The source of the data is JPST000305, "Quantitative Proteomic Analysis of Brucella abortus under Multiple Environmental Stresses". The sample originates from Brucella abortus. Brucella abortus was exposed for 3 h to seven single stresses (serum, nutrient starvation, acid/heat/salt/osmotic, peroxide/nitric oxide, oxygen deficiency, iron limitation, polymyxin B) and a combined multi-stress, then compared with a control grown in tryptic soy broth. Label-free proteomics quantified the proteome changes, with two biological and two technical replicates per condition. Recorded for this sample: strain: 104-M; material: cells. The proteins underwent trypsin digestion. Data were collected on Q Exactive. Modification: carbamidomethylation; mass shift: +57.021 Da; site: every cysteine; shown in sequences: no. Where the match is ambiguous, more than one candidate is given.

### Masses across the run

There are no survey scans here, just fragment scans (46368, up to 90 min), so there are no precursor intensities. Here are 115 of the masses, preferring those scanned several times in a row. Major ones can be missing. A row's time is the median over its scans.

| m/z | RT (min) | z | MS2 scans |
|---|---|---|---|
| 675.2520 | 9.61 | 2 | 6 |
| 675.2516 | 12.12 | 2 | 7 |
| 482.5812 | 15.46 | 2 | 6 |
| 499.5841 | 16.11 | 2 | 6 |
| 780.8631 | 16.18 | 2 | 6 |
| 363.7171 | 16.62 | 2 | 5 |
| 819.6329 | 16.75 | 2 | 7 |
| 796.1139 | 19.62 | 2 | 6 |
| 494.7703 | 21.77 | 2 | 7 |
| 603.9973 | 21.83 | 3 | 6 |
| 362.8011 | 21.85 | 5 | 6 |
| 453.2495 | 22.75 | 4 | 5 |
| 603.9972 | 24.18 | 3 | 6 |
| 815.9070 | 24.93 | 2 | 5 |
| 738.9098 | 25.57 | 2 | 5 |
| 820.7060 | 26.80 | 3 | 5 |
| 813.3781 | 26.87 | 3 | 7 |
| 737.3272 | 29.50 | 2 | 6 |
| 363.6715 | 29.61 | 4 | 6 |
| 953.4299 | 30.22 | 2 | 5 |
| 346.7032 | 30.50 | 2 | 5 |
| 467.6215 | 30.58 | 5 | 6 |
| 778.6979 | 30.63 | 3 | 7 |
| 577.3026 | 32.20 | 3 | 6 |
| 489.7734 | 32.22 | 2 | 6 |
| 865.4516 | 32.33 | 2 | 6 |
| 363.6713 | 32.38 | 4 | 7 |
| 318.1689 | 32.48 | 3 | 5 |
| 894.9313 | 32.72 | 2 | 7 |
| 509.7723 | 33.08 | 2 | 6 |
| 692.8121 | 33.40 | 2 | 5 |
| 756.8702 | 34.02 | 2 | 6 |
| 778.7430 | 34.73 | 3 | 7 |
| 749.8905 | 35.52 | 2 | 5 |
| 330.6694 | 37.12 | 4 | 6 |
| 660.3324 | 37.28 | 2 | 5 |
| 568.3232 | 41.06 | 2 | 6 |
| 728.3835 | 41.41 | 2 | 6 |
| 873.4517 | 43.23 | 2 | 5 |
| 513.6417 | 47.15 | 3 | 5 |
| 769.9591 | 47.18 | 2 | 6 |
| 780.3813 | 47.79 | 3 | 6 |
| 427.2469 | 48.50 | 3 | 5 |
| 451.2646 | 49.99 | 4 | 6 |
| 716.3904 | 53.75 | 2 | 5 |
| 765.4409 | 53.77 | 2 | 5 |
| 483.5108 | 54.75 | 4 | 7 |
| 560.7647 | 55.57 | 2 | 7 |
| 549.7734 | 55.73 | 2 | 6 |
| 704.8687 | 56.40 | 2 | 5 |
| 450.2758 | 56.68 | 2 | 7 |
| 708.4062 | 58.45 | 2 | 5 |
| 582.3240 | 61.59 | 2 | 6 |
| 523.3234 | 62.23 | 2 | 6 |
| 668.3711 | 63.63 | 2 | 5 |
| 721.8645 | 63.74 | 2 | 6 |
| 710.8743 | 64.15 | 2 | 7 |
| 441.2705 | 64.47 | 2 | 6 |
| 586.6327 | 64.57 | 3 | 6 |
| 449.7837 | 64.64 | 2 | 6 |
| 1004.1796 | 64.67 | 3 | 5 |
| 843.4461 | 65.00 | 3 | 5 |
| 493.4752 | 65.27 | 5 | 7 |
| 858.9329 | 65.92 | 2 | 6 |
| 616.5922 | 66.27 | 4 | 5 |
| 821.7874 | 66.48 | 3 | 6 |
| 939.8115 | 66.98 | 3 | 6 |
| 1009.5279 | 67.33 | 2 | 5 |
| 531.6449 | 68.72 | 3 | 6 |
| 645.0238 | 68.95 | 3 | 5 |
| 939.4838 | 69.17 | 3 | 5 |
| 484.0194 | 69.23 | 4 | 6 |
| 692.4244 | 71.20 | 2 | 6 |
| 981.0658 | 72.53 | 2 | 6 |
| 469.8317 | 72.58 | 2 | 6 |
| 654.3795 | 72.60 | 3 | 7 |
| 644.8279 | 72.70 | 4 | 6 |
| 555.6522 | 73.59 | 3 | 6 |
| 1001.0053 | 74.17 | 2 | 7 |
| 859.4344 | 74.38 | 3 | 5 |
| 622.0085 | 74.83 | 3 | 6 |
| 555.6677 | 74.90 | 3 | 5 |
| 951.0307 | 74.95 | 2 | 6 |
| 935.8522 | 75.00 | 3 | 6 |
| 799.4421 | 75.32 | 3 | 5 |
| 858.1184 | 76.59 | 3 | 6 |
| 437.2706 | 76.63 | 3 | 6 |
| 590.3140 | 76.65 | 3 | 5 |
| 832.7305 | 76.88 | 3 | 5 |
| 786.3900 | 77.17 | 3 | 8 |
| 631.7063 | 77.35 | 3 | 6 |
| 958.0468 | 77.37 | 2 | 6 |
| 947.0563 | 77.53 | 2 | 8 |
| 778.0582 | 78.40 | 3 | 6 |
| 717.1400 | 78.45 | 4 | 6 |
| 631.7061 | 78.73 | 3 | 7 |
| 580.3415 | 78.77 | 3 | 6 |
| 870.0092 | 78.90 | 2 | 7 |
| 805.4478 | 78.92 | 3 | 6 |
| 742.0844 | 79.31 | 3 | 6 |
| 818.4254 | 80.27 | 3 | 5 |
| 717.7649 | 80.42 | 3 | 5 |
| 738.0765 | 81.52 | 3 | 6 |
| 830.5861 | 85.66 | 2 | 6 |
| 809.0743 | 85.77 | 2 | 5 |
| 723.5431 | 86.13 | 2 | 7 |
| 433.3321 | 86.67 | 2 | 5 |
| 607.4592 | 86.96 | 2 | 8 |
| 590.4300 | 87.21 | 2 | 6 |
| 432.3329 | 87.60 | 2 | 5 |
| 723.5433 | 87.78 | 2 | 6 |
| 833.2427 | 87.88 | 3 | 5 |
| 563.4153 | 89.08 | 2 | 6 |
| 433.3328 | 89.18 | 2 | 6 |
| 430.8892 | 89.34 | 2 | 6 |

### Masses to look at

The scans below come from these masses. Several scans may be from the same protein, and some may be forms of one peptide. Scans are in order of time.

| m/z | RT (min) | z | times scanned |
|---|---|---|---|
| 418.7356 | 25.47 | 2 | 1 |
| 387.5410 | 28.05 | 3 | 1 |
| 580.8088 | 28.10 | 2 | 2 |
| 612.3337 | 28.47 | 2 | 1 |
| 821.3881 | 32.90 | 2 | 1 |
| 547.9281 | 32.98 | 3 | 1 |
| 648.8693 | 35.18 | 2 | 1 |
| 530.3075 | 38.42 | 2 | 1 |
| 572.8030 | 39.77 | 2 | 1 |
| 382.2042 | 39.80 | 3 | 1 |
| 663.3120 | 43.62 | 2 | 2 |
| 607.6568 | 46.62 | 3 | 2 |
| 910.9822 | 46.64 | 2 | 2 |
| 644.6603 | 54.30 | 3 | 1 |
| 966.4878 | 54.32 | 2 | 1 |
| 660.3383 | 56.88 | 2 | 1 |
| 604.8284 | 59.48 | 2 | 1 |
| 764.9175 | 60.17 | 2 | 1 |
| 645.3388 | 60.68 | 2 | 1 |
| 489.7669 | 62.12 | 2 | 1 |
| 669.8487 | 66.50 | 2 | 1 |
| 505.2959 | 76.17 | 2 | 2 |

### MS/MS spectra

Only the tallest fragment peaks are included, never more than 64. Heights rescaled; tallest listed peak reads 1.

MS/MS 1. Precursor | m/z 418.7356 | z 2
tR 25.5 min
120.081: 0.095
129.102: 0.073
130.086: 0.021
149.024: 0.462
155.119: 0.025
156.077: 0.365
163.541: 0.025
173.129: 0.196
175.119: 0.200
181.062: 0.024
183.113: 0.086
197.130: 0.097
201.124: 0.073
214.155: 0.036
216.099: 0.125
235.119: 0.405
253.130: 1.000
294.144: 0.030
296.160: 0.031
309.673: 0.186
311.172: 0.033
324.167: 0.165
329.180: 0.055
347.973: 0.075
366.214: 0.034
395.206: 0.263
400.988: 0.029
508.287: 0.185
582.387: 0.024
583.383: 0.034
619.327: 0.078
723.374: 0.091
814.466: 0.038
Fragment annotation:
* 253.13 = y2
* 235.12 = y2-H2O
* 156.08 = y1
* 395.21 = y4
* 173.13 = a2
* 508.29 = y5
* 324.17 = y3
* 216.10 = int. SQ
* 723.37 = y7
* 183.11 = b2-H2O
* 619.33 = y6-NH3
* 201.12 = b2
* 329.18 = b3
* 311.17 = b3-H2O
Sequences that fit:
1. LSQLAAPH | 99%

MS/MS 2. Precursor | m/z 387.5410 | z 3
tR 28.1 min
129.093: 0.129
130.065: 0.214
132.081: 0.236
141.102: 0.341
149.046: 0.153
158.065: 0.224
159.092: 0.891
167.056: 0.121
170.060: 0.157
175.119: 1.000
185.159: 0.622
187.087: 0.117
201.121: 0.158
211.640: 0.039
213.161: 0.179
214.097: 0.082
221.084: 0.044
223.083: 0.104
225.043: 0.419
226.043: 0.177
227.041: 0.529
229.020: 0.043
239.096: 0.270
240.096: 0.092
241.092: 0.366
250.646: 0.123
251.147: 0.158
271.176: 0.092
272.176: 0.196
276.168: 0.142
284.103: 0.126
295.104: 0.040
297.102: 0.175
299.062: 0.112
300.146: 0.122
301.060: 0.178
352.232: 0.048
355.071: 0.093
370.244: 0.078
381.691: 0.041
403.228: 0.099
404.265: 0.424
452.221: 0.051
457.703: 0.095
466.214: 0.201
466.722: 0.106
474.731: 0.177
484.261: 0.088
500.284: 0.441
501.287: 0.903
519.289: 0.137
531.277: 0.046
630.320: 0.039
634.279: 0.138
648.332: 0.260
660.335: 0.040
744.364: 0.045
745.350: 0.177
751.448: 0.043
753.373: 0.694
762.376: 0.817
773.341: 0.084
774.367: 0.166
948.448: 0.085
Fragment annotation:
* 159.09 = immonium W
* 762.38 = y6
* 404.27 = y3
* 648.33 = y5
* 466.21 = y7-NH3^2
* 213.16 = b2
* 474.73 = y7^2
* 745.35 = y6-NH3
* 519.29 = y4
* 948.45 = y7
* 531.28 = y8^2
* 744.36 = y6-H2O
* 381.69 = y6^2
* 630.32 = y5-H2O
Sequences that fit:
1. VLWNEDTRK | 99%

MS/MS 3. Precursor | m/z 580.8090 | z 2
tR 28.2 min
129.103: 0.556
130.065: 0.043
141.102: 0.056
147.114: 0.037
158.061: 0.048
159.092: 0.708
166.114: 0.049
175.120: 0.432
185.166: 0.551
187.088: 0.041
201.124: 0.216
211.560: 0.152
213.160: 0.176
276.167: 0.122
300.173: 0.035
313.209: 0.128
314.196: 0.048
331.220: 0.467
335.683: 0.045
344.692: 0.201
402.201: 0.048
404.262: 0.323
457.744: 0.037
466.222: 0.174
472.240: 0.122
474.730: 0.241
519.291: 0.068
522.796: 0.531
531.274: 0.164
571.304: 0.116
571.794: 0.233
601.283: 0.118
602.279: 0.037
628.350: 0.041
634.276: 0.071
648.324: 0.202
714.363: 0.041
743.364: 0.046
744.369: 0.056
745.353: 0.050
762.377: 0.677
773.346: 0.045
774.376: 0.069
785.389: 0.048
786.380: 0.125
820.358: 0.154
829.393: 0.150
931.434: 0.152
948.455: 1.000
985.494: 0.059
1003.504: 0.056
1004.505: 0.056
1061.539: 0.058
Same neutral mass as scan 2, at another charge and at about the same time. Recurring here: scan 2's b2, y3, y4, y5, y6, y7, y7^2 and y8^2.
Fragment annotation:
* 948.46 = y7
* 159.09 = immonium W
* 762.38 = y6
* 129.10 = y1-H2O
* 185.17 = a2
* 404.26 = y3
* 474.73 = y7^2
* 571.79 = prec-H2O^2
* 648.32 = y5
* 213.16 = b2
* 466.22 = y7-NH3^2
* 531.27 = y8^2
* 931.43 = y7-NH3
* 519.29 = y4
* 1061.54 = y8
* 744.37 = y6-H2O
* 745.35 = y6-NH3
* 147.11 = y1
* 300.17 = int. LW
Sequences that fit:
1. VLWNEDTRK | 99%

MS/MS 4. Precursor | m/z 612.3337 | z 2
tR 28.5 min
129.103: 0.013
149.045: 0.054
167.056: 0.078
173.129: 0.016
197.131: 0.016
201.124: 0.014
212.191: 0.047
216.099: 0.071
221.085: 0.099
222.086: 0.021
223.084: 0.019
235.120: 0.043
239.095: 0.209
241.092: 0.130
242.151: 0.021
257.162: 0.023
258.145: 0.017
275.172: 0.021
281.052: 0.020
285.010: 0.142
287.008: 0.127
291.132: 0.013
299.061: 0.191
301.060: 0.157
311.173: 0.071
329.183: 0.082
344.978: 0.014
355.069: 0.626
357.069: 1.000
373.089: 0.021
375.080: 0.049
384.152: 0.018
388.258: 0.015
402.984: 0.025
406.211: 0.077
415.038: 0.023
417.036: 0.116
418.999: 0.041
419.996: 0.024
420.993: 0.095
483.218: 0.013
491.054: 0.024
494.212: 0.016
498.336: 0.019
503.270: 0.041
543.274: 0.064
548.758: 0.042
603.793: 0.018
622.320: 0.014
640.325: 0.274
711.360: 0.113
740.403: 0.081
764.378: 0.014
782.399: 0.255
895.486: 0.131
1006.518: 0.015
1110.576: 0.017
Against scan 1, the neutral mass is about 387.20 Da heavier. Recurring here: that scan's b2 and b3. Shifted by that mass: scan 1's y1 to 543.27 (y4 here), y2 to 640.33 (y5 here), y3 to 711.36 (y6 here), y4 to 782.40 (y7 here), y5 to 895.49 (y8 here).
Fragment annotation:
* 640.33 = y5
* 782.40 = y7
* 895.49 = y8
* 711.36 = y6
* 329.18 = b3
* 406.21 = y3
* 311.17 = b3-H2O
* 543.27 = y4
* 257.16 = y2-H2O
* 275.17 = y2
* 1110.58 = y10
* 258.15 = y2-NH3
* 173.13 = a2
* 1006.52 = y9-NH3
* 201.12 = b2
* 129.10 = y1-H2O
Sequences that fit:
1. LSQLAAPHMQK | 99%

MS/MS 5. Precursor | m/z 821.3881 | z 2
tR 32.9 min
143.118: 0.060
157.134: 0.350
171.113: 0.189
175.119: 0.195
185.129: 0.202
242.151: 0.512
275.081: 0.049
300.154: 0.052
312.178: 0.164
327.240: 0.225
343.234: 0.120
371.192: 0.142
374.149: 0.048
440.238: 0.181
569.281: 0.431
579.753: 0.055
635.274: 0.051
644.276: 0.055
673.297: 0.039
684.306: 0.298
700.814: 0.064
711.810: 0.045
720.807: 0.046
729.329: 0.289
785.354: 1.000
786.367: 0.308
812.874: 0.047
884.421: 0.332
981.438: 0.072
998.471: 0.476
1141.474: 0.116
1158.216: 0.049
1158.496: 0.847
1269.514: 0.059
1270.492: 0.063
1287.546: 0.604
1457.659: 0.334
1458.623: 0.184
Fragment annotation:
* 785.35 = y6
* 1158.50 = y9
* 1287.55 = y10
* 242.15 = b3
* 998.47 = y8
* 569.28 = y4
* 157.13 = a2
* 1457.66 = y12
* 884.42 = y7
* 684.31 = y5
* 729.33 = y12^2
* 185.13 = b2
* 175.12 = y1
* 171.11 = int. IG
* 440.24 = y3
* 312.18 = y2
* 1141.47 = y9-NH3
* 981.44 = y8-NH3
* 700.81 = y11^2
* 143.12 = int. IG-CO
* 1269.51 = y10-H2O
* 579.75 = y9^2
* 644.28 = y10^2
* 300.15 = int. GLE
* 635.27 = y10-H2O^2
* 275.08 = int. CN
* 374.15 = int. CNV
* 812.87 = prec-NH3^2
* 720.81 = y12-NH3^2
Sequences that fit:
1. AIGLECNVTDEQHR | 99%

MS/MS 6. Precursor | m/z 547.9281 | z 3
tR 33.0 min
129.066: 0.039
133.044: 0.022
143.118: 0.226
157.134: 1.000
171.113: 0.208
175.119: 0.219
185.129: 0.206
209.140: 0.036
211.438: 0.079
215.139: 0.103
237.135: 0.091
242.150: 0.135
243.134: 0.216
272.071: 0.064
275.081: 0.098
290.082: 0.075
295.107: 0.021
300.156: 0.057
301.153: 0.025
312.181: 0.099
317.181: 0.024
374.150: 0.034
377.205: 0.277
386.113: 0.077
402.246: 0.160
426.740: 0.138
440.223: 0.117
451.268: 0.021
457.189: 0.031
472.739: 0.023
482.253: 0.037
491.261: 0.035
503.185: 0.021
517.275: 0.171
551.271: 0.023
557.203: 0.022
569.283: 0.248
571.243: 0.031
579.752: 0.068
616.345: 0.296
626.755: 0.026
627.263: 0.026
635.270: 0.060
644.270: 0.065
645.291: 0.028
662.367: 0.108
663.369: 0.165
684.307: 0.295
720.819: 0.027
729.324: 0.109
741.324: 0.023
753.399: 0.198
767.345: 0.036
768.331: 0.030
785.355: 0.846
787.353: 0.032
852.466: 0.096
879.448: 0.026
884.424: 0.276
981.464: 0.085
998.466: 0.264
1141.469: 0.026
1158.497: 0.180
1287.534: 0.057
The same neutral mass as scan 5, at another charge and at about the same time. Shared peaks include scan 5's y6, y7, y8, y9, y9^2, y10, y10^2 and y12^2.
Fragment annotation:
* 157.13 = a2
* 785.36 = y6
* 684.31 = y5
* 884.42 = y7
* 998.47 = y8
* 569.28 = y4
* 143.12 = int. IG-CO
* 175.12 = y1
* 243.13 = int. LE
* 171.11 = int. IG
* 185.13 = b2
* 1158.50 = y9
* 242.15 = b3
* 729.32 = y12^2
* 215.14 = int. LE-CO
* 312.18 = y2
* 275.08 = int. CN
* 290.08 = int. EC
* 579.75 = y9^2
* 644.27 = y10^2
* 272.07 = int. EC-H2O
* 635.27 = y10-H2O^2
* 300.16 = int. GLE
* 1287.53 = y10
* 767.35 = y6-H2O
* 374.15 = int. CNV
* 571.24 = y9-NH3^2
* 768.33 = y6-NH3
* 720.82 = y12-NH3^2
* 1141.47 = y9-NH3
* 551.27 = y4-H2O
* 741.32 = b7-NH3
* 133.04 = immonium C(cam)
Sequences that fit:
1. AIGLECNVTDEQHR | 99%

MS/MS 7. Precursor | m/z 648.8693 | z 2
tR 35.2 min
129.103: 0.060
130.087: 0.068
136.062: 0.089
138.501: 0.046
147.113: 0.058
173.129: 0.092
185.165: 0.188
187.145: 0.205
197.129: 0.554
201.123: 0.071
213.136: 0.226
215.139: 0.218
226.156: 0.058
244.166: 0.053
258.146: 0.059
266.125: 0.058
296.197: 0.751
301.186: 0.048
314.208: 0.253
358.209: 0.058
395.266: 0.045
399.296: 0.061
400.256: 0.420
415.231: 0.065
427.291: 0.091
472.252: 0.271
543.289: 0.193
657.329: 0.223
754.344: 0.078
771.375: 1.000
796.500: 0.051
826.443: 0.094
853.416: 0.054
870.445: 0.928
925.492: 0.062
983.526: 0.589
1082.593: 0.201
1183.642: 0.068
Fragment annotation:
* 771.38 = y9
* 870.45 = y10
* 296.20 = b3-H2O
* 983.53 = y11
* 197.13 = b2-H2O
* 472.25 = y6
* 314.21 = b3
* 657.33 = y8
* 215.14 = b2
* 187.15 = a2
* 1082.59 = y12
* 543.29 = y7
* 173.13 = int. TV-CO
* 427.29 = b4
* 754.34 = y9-NH3
* 201.12 = int. TV
* 130.09 = y1-NH3
* 1183.64 = y13
* 415.23 = y5
* 399.30 = a4
* 129.10 = y1-H2O
* 358.21 = y4
* 226.16 = y2-H2O
* 147.11 = y1
* 853.42 = y10-NH3
* 244.17 = y2
* 301.19 = y3
Sequences that fit:
1. ITVLVNNAGGGGPK | 99%

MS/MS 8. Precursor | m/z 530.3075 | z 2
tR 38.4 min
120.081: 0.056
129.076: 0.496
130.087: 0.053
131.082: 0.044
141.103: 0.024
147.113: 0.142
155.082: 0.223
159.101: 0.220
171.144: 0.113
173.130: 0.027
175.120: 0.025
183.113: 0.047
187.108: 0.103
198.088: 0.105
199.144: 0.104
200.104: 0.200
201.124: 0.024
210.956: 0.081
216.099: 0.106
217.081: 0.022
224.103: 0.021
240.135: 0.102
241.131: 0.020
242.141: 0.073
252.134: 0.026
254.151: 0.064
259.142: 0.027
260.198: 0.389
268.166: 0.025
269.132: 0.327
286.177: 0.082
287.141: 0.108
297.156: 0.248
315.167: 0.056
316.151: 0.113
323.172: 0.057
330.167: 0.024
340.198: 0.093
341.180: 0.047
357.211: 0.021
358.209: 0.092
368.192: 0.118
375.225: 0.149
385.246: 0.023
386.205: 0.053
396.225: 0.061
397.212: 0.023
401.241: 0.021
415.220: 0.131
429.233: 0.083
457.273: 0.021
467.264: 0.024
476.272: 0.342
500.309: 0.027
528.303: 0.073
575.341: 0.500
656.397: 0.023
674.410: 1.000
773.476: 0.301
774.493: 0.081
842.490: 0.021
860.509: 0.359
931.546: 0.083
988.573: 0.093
Fragment annotation:
* 674.41 = y6
* 575.34 = y5
* 260.20 = y2
* 860.51 = y8
* 476.27 = y4
* 773.48 = y7
* 200.10 = b3
* 375.23 = y3
* 147.11 = y1
* 415.22 = int. VVTD
* 368.19 = b5-H2O
* 316.15 = int. VTD
* 216.10 = int. GAS
* 198.09 = int. GAS-H2O
* 199.14 = int. VV
* 187.11 = int. SV
* 988.57 = y10
* 358.21 = a5
* 931.55 = y9
* 429.23 = int. VTDL
* 286.18 = int. SVV
* 315.17 = int. GASV
* 386.21 = b5
* 130.09 = y1-NH3
* 183.11 = int. VT-H2O
* 173.13 = int. VT-CO
* 268.17 = int. SVV-H2O
* 201.12 = int. VT
* 467.26 = b6-H2O
* 330.17 = int. TDL
* 656.40 = y6-H2O
* 385.25 = int. SVVV
* 217.08 = int. TD
* 457.27 = y9-H2O^2
* 357.21 = y3-H2O
Sequences that fit:
1. AGASVVVTDLK | 99%

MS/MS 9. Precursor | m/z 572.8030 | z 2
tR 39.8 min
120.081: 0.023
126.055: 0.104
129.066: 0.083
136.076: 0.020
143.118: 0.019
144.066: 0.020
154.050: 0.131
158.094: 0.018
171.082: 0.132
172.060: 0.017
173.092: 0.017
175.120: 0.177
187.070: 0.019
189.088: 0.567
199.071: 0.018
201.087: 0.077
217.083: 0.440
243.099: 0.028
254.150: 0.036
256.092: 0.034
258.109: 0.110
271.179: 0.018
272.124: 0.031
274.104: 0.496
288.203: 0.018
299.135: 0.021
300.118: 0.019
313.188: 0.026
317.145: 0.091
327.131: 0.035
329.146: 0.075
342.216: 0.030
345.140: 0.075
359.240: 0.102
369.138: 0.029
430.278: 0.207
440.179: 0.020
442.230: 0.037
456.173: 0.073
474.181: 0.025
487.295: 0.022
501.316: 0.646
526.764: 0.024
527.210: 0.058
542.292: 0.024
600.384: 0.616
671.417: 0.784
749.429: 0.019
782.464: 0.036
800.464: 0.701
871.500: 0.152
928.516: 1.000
Fragment annotation:
* 928.52 = y10
* 671.42 = y7
* 800.46 = y8
* 501.32 = y5
* 600.38 = y6
* 189.09 = a2
* 274.10 = b3
* 217.08 = b2
* 430.28 = y4
* 175.12 = y1
* 871.50 = y9
* 258.11 = int. EGA
* 359.24 = y3
* 317.15 = a4
* 129.07 = int. GA
* 201.09 = int. AE
* 329.15 = int. GAEA
* 345.14 = b4
* 456.17 = b5-H2O
* 527.21 = b6-H2O
* 327.13 = b4-H2O
* 256.09 = b3-H2O
* 272.12 = int. AEA
* 342.22 = y3-NH3
* 313.19 = int. AVAA
* 474.18 = b5
* 187.07 = int. EG
* 271.18 = y2-NH3
* 288.20 = y2
* 199.07 = b2-H2O
* 158.09 = y1-NH3
* 173.09 = int. AE-CO
Sequences that fit:
1. SEGAEAVAAAIR | 99%

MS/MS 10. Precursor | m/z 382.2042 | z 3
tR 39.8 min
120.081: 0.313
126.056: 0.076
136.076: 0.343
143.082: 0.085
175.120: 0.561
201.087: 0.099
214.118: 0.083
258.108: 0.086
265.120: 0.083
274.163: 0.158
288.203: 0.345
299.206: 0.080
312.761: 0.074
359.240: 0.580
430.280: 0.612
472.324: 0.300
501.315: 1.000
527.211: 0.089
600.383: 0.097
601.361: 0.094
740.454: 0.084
Same neutral mass as scan 9, at another charge and at about the same time. The peaks in common include that scan's y1, y2, y3, y4, y5 and y6.
Fragment annotation:
* 501.32 = y5
* 430.28 = y4
* 359.24 = y3
* 175.12 = y1
* 288.20 = y2
* 201.09 = int. AE
* 600.38 = y6
* 527.21 = b6-H2O
* 258.11 = int. EGA
* 143.08 = int. AA
* 214.12 = int. AAA
Sequences that fit:
1. SEGAEAVAAAIR | 99%

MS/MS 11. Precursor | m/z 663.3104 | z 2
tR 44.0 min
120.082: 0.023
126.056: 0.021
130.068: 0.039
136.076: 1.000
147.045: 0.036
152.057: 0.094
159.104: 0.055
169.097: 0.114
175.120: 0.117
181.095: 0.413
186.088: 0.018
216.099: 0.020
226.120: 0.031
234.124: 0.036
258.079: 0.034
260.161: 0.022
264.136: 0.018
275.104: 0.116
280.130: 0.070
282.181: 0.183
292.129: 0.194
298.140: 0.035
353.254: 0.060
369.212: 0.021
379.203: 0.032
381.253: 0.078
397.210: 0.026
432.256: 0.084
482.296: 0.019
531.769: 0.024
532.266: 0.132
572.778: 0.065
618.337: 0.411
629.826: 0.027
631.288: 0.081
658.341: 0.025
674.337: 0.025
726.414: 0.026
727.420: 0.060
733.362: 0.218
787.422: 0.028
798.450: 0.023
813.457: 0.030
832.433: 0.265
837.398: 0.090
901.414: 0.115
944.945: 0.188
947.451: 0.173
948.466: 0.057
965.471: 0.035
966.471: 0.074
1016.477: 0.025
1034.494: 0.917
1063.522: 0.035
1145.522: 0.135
Fragment annotation:
* 136.08 = immonium Y
* 1034.49 = y9
* 618.34 = y5
* 832.43 = y7
* 733.36 = y6
* 292.13 = b2
* 947.45 = y8
* 1145.52 = y10-NH3
* 175.12 = y1
* 275.10 = b2-NH3
* 432.26 = y4
* 572.78 = y10-H2O^2
* 1016.48 = y9-H2O
* 216.10 = int. QS
* 264.14 = a2
Sequences that fit:
1. YQSDVDWSAVR | 99%

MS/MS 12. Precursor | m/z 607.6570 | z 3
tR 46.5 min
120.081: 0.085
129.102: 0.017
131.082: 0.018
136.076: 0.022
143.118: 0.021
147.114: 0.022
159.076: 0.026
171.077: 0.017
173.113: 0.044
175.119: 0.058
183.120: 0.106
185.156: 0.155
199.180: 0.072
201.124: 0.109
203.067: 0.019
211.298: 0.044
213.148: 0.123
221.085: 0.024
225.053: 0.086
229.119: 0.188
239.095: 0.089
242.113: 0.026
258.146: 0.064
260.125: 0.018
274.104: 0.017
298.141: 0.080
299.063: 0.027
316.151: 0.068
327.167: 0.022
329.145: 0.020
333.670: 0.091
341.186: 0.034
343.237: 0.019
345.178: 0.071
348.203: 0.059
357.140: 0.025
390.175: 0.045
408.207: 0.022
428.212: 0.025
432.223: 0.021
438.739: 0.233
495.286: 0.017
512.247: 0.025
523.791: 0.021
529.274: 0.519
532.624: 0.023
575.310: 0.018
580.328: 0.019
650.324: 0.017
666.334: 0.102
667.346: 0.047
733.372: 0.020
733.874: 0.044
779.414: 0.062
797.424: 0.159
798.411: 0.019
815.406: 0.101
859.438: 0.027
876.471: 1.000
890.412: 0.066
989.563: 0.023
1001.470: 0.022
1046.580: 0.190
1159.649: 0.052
Fragment annotation:
* 876.47 = y8
* 529.27 = y5
* 438.74 = y8^2
* 1046.58 = y10
* 229.12 = b2
* 201.12 = a2
* 666.33 = y6
* 333.67 = y6^2
* 298.14 = b3-H2O
* 345.18 = int. SSLG
* 316.15 = b3
* 258.15 = int. SLG
* 779.41 = y7
* 348.20 = int. PLH
* 175.12 = y1
* 1159.65 = y11
* 859.44 = y8-NH3
* 159.08 = int. SA
* 242.11 = int. SAT-H2O
* 512.25 = y5-NH3
* 989.56 = y9
* 432.22 = y4
* 523.79 = y10^2
* 580.33 = y11^2
* 203.07 = int. DS
* 131.08 = int. SA-CO
* 260.13 = int. SAT
* 274.10 = int. DSA
* 495.29 = y9^2
Sequences that fit:
1. LDSATSSLGIPLHPGAER | 99%

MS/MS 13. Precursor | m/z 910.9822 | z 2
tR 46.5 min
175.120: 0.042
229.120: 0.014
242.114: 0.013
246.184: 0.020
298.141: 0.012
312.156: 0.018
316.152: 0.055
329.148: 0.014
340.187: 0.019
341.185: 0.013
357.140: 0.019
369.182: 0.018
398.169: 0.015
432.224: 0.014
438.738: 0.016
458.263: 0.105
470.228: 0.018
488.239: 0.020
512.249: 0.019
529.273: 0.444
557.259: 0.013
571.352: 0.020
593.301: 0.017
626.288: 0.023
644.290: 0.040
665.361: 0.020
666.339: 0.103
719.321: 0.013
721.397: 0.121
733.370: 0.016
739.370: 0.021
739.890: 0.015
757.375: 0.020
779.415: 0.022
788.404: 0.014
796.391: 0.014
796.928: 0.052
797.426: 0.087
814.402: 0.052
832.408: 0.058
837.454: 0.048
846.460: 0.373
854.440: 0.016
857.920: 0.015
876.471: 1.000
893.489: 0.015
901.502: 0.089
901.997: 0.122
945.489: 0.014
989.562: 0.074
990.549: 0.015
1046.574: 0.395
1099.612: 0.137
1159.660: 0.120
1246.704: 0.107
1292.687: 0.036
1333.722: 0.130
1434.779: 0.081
Same neutral mass as scan 12, in a different charge state and at about the same time. Shared peaks include scan 12's y4, y5, y6, y7, y8, y9, y10 and y11.
Fragment annotation:
* 876.47 = y8
* 529.27 = y5
* 1046.57 = y10
* 1333.72 = y13
* 1159.66 = y11
* 1246.70 = y12
* 666.34 = y6
* 797.43 = y16^2 iso1
* 1434.78 = y14
* 989.56 = y9
* 832.41 = b9
* 316.15 = b3
* 796.93 = y16^2
* 814.40 = b9-H2O
* 175.12 = y1
* 644.29 = b7-H2O
* 1292.69 = b13
* 779.42 = y7
* 757.38 = b8-H2O
* 488.24 = b5
* 512.25 = y5-NH3
* 369.18 = b4-H2O
* 470.23 = b5-H2O
* 854.44 = y17^2
* 945.49 = b10
* 229.12 = b2
* 432.22 = y4
* 788.40 = y16-NH3^2
* 557.26 = b6-H2O
* 298.14 = b3-H2O
Sequences that fit:
1. LDSATSSLGIPLHPGAER | 99%

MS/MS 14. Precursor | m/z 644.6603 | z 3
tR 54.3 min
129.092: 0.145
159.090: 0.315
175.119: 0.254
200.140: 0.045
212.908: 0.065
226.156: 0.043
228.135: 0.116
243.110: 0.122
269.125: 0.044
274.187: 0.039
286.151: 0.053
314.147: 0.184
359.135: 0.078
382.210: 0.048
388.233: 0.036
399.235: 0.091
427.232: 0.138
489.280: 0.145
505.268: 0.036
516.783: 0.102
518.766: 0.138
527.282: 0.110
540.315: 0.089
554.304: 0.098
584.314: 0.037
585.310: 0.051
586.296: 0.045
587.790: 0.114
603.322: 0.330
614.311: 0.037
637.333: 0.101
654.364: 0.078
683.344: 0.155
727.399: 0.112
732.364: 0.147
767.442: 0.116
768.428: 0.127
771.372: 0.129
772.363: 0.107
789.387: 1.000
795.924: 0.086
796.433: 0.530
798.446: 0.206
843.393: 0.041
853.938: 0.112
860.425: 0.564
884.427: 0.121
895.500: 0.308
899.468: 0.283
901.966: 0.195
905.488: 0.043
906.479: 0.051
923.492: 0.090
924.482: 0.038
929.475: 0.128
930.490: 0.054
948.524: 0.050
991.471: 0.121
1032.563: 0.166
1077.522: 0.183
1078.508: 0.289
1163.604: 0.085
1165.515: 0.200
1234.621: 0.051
Fragment annotation:
* 789.39 = y7
* 860.43 = y8
* 603.32 = y5
* 1078.51 = y10
* 175.12 = y1
* 314.15 = b5
* 732.36 = y6
* 489.28 = y4
* 427.23 = b6
* 771.37 = y7-H2O
* 243.11 = b4
* 991.47 = y9
* 767.44 = b9
* 228.14 = int. LN
* 772.36 = y7-NH3
* 637.33 = b8-NH3
* 399.24 = a6
* 923.49 = b11-H2O
* 540.32 = b7
* 654.36 = b8
* 286.15 = a5
* 585.31 = y5-H2O
* 200.14 = int. LN-CO
* 586.30 = y5-NH3
* 843.39 = y8-NH3
* 274.19 = y2
* 924.48 = b11-NH3
* 388.23 = y3
Sequences that fit:
1. AGGGAILNISSMAGENTNVR | 99%
Another precursor seems to contribute: KPDGSVLAMHVIEEIHR (3+, m/z 644.34): b2 226.16, y4 554.30, b8 768.43, y6 796.43, y7 895.50, b9 899.47, y8 1032.56, y9 1163.60

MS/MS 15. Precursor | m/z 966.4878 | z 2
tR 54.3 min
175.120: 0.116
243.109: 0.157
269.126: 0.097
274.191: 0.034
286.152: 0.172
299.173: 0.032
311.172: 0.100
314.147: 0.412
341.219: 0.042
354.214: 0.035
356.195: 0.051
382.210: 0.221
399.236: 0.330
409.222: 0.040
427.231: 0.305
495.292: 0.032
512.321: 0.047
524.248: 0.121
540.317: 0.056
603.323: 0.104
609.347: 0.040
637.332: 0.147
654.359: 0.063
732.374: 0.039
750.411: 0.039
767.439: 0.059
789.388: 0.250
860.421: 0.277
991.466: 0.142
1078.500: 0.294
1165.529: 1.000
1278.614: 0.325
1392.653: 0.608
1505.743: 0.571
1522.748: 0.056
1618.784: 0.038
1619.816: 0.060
The same neutral mass as scan 14, at another charge and at about the same time. Shared peaks include that scan's b9, y1, y2, y5, y7, y8, y9 and y10.
Fragment annotation:
* 1165.53 = y11
* 1392.65 = y13
* 1505.74 = y14
* 314.15 = b5
* 399.24 = a6
* 1278.61 = y12
* 427.23 = b6
* 1078.50 = y10
* 860.42 = y8
* 789.39 = y7
* 286.15 = a5
* 243.11 = b4
* 637.33 = b8-NH3
* 991.47 = y9
* 175.12 = y1
* 603.32 = y5
* 654.36 = b8
* 767.44 = b9
* 540.32 = b7
* 512.32 = a7
* 341.22 = int. ILN
* 409.22 = b6-H2O
* 750.41 = b9-NH3
* 274.19 = y2
* 299.17 = int. GGAI
Sequences that fit:
1. AGGGAILNISSMAGENTNVR | 99%

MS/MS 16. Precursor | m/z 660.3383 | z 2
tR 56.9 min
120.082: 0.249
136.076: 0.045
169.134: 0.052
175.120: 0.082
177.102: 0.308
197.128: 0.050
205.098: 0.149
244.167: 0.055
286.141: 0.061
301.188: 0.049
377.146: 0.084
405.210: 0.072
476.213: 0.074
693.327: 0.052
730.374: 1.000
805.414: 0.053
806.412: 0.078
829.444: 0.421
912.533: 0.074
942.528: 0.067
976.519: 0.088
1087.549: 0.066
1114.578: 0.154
Fragment annotation:
* 730.37 = y6
* 829.44 = y7
* 177.10 = a2
* 120.08 = immonium F
* 1114.58 = y10
* 205.10 = b2
* 377.15 = b4
* 175.12 = y1
* 405.21 = y3
* 942.53 = y8
* 286.14 = int. GDI
* 169.13 = int. VP-CO
* 197.13 = int. VP
Sequences that fit:
1. GFGDIVPLDTER picked at isotope +1 | 99%

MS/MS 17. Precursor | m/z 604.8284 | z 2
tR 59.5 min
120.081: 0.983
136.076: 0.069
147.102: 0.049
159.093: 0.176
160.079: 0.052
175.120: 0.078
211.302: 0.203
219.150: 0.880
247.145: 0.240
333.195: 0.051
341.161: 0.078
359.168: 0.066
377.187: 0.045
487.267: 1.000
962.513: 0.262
Fragment annotation:
* 487.27 = y4
* 120.08 = immonium F
* 219.15 = a2
* 962.51 = y9
* 247.15 = b2
* 159.09 = immonium W
* 341.16 = int. PGW
* 333.20 = y2
Sequences that fit:
1. FVAGTFVPGWK | 70%

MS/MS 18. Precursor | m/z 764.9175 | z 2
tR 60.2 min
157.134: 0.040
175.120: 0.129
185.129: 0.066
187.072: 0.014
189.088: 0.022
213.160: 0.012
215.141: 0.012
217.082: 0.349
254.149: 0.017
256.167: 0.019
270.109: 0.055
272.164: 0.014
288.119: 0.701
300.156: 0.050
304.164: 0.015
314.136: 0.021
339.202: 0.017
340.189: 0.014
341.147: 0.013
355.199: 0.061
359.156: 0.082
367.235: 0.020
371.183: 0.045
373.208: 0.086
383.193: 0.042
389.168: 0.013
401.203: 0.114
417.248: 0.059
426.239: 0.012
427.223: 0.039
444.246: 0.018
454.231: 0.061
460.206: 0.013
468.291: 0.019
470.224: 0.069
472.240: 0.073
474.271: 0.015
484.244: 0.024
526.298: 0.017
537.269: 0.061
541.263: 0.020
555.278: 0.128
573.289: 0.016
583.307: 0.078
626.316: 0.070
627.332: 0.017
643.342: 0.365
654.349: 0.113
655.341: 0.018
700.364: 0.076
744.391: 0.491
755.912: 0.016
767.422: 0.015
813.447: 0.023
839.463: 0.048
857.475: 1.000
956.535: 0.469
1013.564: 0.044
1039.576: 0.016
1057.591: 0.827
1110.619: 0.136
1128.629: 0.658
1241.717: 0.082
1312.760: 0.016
Fragment annotation:
* 857.48 = y7
* 1057.59 = y9
* 288.12 = b3
* 1128.63 = y10
* 744.39 = y6
* 956.54 = y8
* 643.34 = y5
* 217.08 = b2
* 1110.62 = y10-H2O
* 175.12 = y1
* 555.28 = b6-H2O
* 401.20 = b4
* 654.35 = b7-H2O
* 373.21 = a4
* 1241.72 = y11
* 472.24 = b5
* 626.32 = y5-NH3
* 185.13 = int. AL
* 454.23 = b5-H2O
* 417.25 = y3
* 270.11 = b3-H2O
* 300.16 = int. DAL
* 839.46 = y7-H2O
* 383.19 = b4-H2O
* 157.13 = int. AL-CO
* 189.09 = a2
* 256.17 = int. ALA
* 444.25 = a5
* 1039.58 = y9-H2O
* 1312.76 = y12
* 573.29 = b6
* 755.91 = prec-H2O^2
* 304.16 = y2
* 767.42 = b8-H2O
* 187.07 = int. DA
* 340.19 = int. PEI
* 215.14 = int. LT
* 213.16 = int. VL
Sequences that fit:
1. TDALATVLTPEIER | 99%

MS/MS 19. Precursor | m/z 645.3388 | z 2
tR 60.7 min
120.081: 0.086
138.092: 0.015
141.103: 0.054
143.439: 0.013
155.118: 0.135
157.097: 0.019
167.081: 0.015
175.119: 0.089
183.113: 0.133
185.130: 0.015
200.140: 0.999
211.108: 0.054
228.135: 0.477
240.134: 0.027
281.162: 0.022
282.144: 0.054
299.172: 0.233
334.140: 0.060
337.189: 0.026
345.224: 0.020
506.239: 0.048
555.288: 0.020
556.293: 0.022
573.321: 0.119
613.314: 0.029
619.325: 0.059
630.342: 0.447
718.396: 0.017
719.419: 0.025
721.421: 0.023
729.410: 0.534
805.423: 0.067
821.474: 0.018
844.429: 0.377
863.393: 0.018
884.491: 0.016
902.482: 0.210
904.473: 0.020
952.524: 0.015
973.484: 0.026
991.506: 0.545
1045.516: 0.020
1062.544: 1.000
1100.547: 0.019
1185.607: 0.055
Fragment annotation:
* 1062.54 = y10
* 200.14 = a2
* 991.51 = y9
* 729.41 = y7
* 228.14 = b2
* 630.34 = y6
* 299.17 = b3
* 573.32 = y5
* 175.12 = y1
* 120.08 = immonium F
* 334.14 = int. AFD
* 211.11 = b2-NH3
* 282.14 = b3-NH3
* 613.31 = y6-NH3
* 281.16 = b3-H2O
* 556.29 = y5-NH3
* 345.22 = y3
* 1045.52 = y10-NH3
* 157.10 = int. VG
* 185.13 = int. IA
Sequences that fit:
1. NIAFDVGPMGIR | 99%

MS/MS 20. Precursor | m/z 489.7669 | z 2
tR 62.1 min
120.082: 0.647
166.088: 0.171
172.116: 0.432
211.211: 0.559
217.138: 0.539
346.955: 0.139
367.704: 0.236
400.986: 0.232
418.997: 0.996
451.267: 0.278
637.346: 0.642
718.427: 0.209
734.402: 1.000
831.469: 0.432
Fragment annotation:
* 734.40 = y5
* 637.35 = y4
* 217.14 = a2
* 451.27 = y3
* 367.70 = y5^2
Sequences that fit:
1. MLPWLYR | 85%

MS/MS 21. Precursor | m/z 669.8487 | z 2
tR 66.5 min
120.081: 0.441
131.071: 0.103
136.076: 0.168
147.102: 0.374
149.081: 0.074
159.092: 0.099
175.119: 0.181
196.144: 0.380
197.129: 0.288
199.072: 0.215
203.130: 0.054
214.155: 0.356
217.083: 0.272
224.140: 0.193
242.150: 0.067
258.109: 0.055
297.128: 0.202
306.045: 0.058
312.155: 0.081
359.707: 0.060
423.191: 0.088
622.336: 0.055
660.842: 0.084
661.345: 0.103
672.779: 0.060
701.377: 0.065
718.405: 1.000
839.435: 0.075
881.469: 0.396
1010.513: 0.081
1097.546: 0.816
Fragment annotation:
* 718.41 = y5
* 1097.55 = y8
* 120.08 = immonium F
* 881.47 = y6
* 214.16 = a2
* 217.08 = int. SE
* 199.07 = int. SE-H2O
* 224.14 = b2-H2O
* 175.12 = y1
* 136.08 = immonium Y
* 661.35 = prec-H2O^2 iso1
* 159.09 = immonium W
* 660.84 = prec-H2O^2
* 1010.51 = y7
* 312.16 = b3-NH3
* 242.15 = b2
* 701.38 = y5-NH3
* 359.71 = y5^2
Sequences that fit:
1. QLSEYPFWLR | 99%

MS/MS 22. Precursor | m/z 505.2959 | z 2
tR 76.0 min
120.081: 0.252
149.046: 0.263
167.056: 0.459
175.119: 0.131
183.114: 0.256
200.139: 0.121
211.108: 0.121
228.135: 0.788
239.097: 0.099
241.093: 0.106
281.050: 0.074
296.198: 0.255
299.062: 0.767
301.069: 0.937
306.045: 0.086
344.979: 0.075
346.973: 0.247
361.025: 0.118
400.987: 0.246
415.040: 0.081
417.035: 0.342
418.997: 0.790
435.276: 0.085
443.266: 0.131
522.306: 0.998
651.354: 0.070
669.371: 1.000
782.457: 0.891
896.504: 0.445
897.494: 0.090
Fragment annotation:
* 669.37 = y5
* 522.31 = y4
* 782.46 = y6
* 228.14 = b2
* 896.50 = y7
* 120.08 = immonium F
* 175.12 = y1
* 211.11 = b2-NH3
* 200.14 = a2
* 435.28 = y3
Sequences that fit:
1. LNLFSLFR | 99%

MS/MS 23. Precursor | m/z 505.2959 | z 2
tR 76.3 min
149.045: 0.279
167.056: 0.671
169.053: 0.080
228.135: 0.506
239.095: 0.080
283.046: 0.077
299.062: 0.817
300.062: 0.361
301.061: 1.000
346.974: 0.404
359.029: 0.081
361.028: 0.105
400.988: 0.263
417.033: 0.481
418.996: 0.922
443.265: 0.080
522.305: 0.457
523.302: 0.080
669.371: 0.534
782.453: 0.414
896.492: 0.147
The same precursor as scan 22 and at about the same time. The peaks in common include that scan's b2, y4, y5, y6 and y7.
Fragment annotation:
* 669.37 = y5
* 228.14 = b2
* 522.31 = y4
* 782.45 = y6
* 896.49 = y7
Sequences that fit:
1. LNLFSLFR | 99%

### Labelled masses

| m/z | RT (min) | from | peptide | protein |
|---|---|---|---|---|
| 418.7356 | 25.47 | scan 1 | LSQLAAPH | 7-alpha-hydroxysteroid dehydrogenase (Q57BQ7) |
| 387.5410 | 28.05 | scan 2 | VLWNEDTRK | bcsP31 |
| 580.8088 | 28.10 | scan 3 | VLWNEDTRK | bcsP31 |
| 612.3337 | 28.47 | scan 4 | LSQLAAPHMQK | 7-alpha-hydroxysteroid dehydrogenase (Q57BQ7) |
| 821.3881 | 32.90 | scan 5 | AIGLECNVTDEQHR | 7-alpha-hydroxysteroid dehydrogenase (Q57BQ7) |
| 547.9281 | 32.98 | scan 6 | AIGLECNVTDEQHR | 7-alpha-hydroxysteroid dehydrogenase (Q57BQ7) |
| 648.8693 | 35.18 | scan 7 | ITVLVNNAGGGGPK | 7-alpha-hydroxysteroid dehydrogenase (Q57BQ7) |
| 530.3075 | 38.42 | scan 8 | AGASVVVTDLK | 7-alpha-hydroxysteroid dehydrogenase (Q57BQ7) |
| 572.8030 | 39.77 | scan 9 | SEGAEAVAAAIR | 7-alpha-hydroxysteroid dehydrogenase (Q57BQ7) |
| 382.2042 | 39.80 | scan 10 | SEGAEAVAAAIR | 7-alpha-hydroxysteroid dehydrogenase (Q57BQ7) |
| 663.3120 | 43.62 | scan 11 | YQSDVDWSAVR | Glycosyl hydrolase, family 25 (Q57C62) |
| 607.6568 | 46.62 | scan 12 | LDSATSSLGIPLHPGAER | bcsP31 |
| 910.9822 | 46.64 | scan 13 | LDSATSSLGIPLHPGAER | bcsP31 |
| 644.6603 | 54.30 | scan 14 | AGGGAILNISSMAGENTNVR | 7-alpha-hydroxysteroid dehydrogenase (Q57BQ7) |
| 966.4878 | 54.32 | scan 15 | AGGGAILNISSMAGENTNVR | 7-alpha-hydroxysteroid dehydrogenase (Q57BQ7) |
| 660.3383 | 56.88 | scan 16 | GFGDIVPLDTER picked at isotope +1 | D-amino acid dehydrogenase small subunit (Q57B93) |
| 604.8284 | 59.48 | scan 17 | FVAGTFVPGWK (uncertain) | D-amino acid dehydrogenase small subunit (Q57B93), if the peptide is right |
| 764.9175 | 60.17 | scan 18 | TDALATVLTPEIER | 7-alpha-hydroxysteroid dehydrogenase (Q57BQ7) |
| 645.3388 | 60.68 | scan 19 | NIAFDVGPMGIR | 7-alpha-hydroxysteroid dehydrogenase (Q57BQ7) |
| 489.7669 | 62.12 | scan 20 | MLPWLYR | D-amino acid dehydrogenase small subunit (Q57B93) |
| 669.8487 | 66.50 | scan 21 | QLSEYPFWLR | Glycosyl hydrolase, family 25 (Q57C62) |
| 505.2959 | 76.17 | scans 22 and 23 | LNLFSLFR | 7-alpha-hydroxysteroid dehydrogenase (Q57BQ7) |

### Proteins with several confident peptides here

- Scans 1, 4, 5, 6, 7, 8, 9, 10, 14, 15, 18, 19, 22 and 23: 10 peptides of 7-alpha-hydroxysteroid dehydrogenase (BruAb1_1604, Q57BQ7). These scans cover residues 34-56, 62-75, 89-102, 117-155, 172-183 and 194-207 of its 255 residues.
- Scans 2, 3, 12 and 13: 2 peptides of 31 kDa immunogenic protein (bcsP31, P0A3T3). These scans cover residues 281-289 and 303-320 of its 329 residues.
- Scans 11 and 21: 2 peptides of Glycosyl hydrolase, family 25 (BruAb1_1442, Q57C62). These scans cover residues 78-88 and 213-222 of its 277 residues.
- Scans 16 and 20: 2 peptides of D-amino acid dehydrogenase small subunit (BruAb1_1774, Q57B93). These scans cover residues 92-98 and 267-278 of its 420 residues. Scan 17 may belong here too.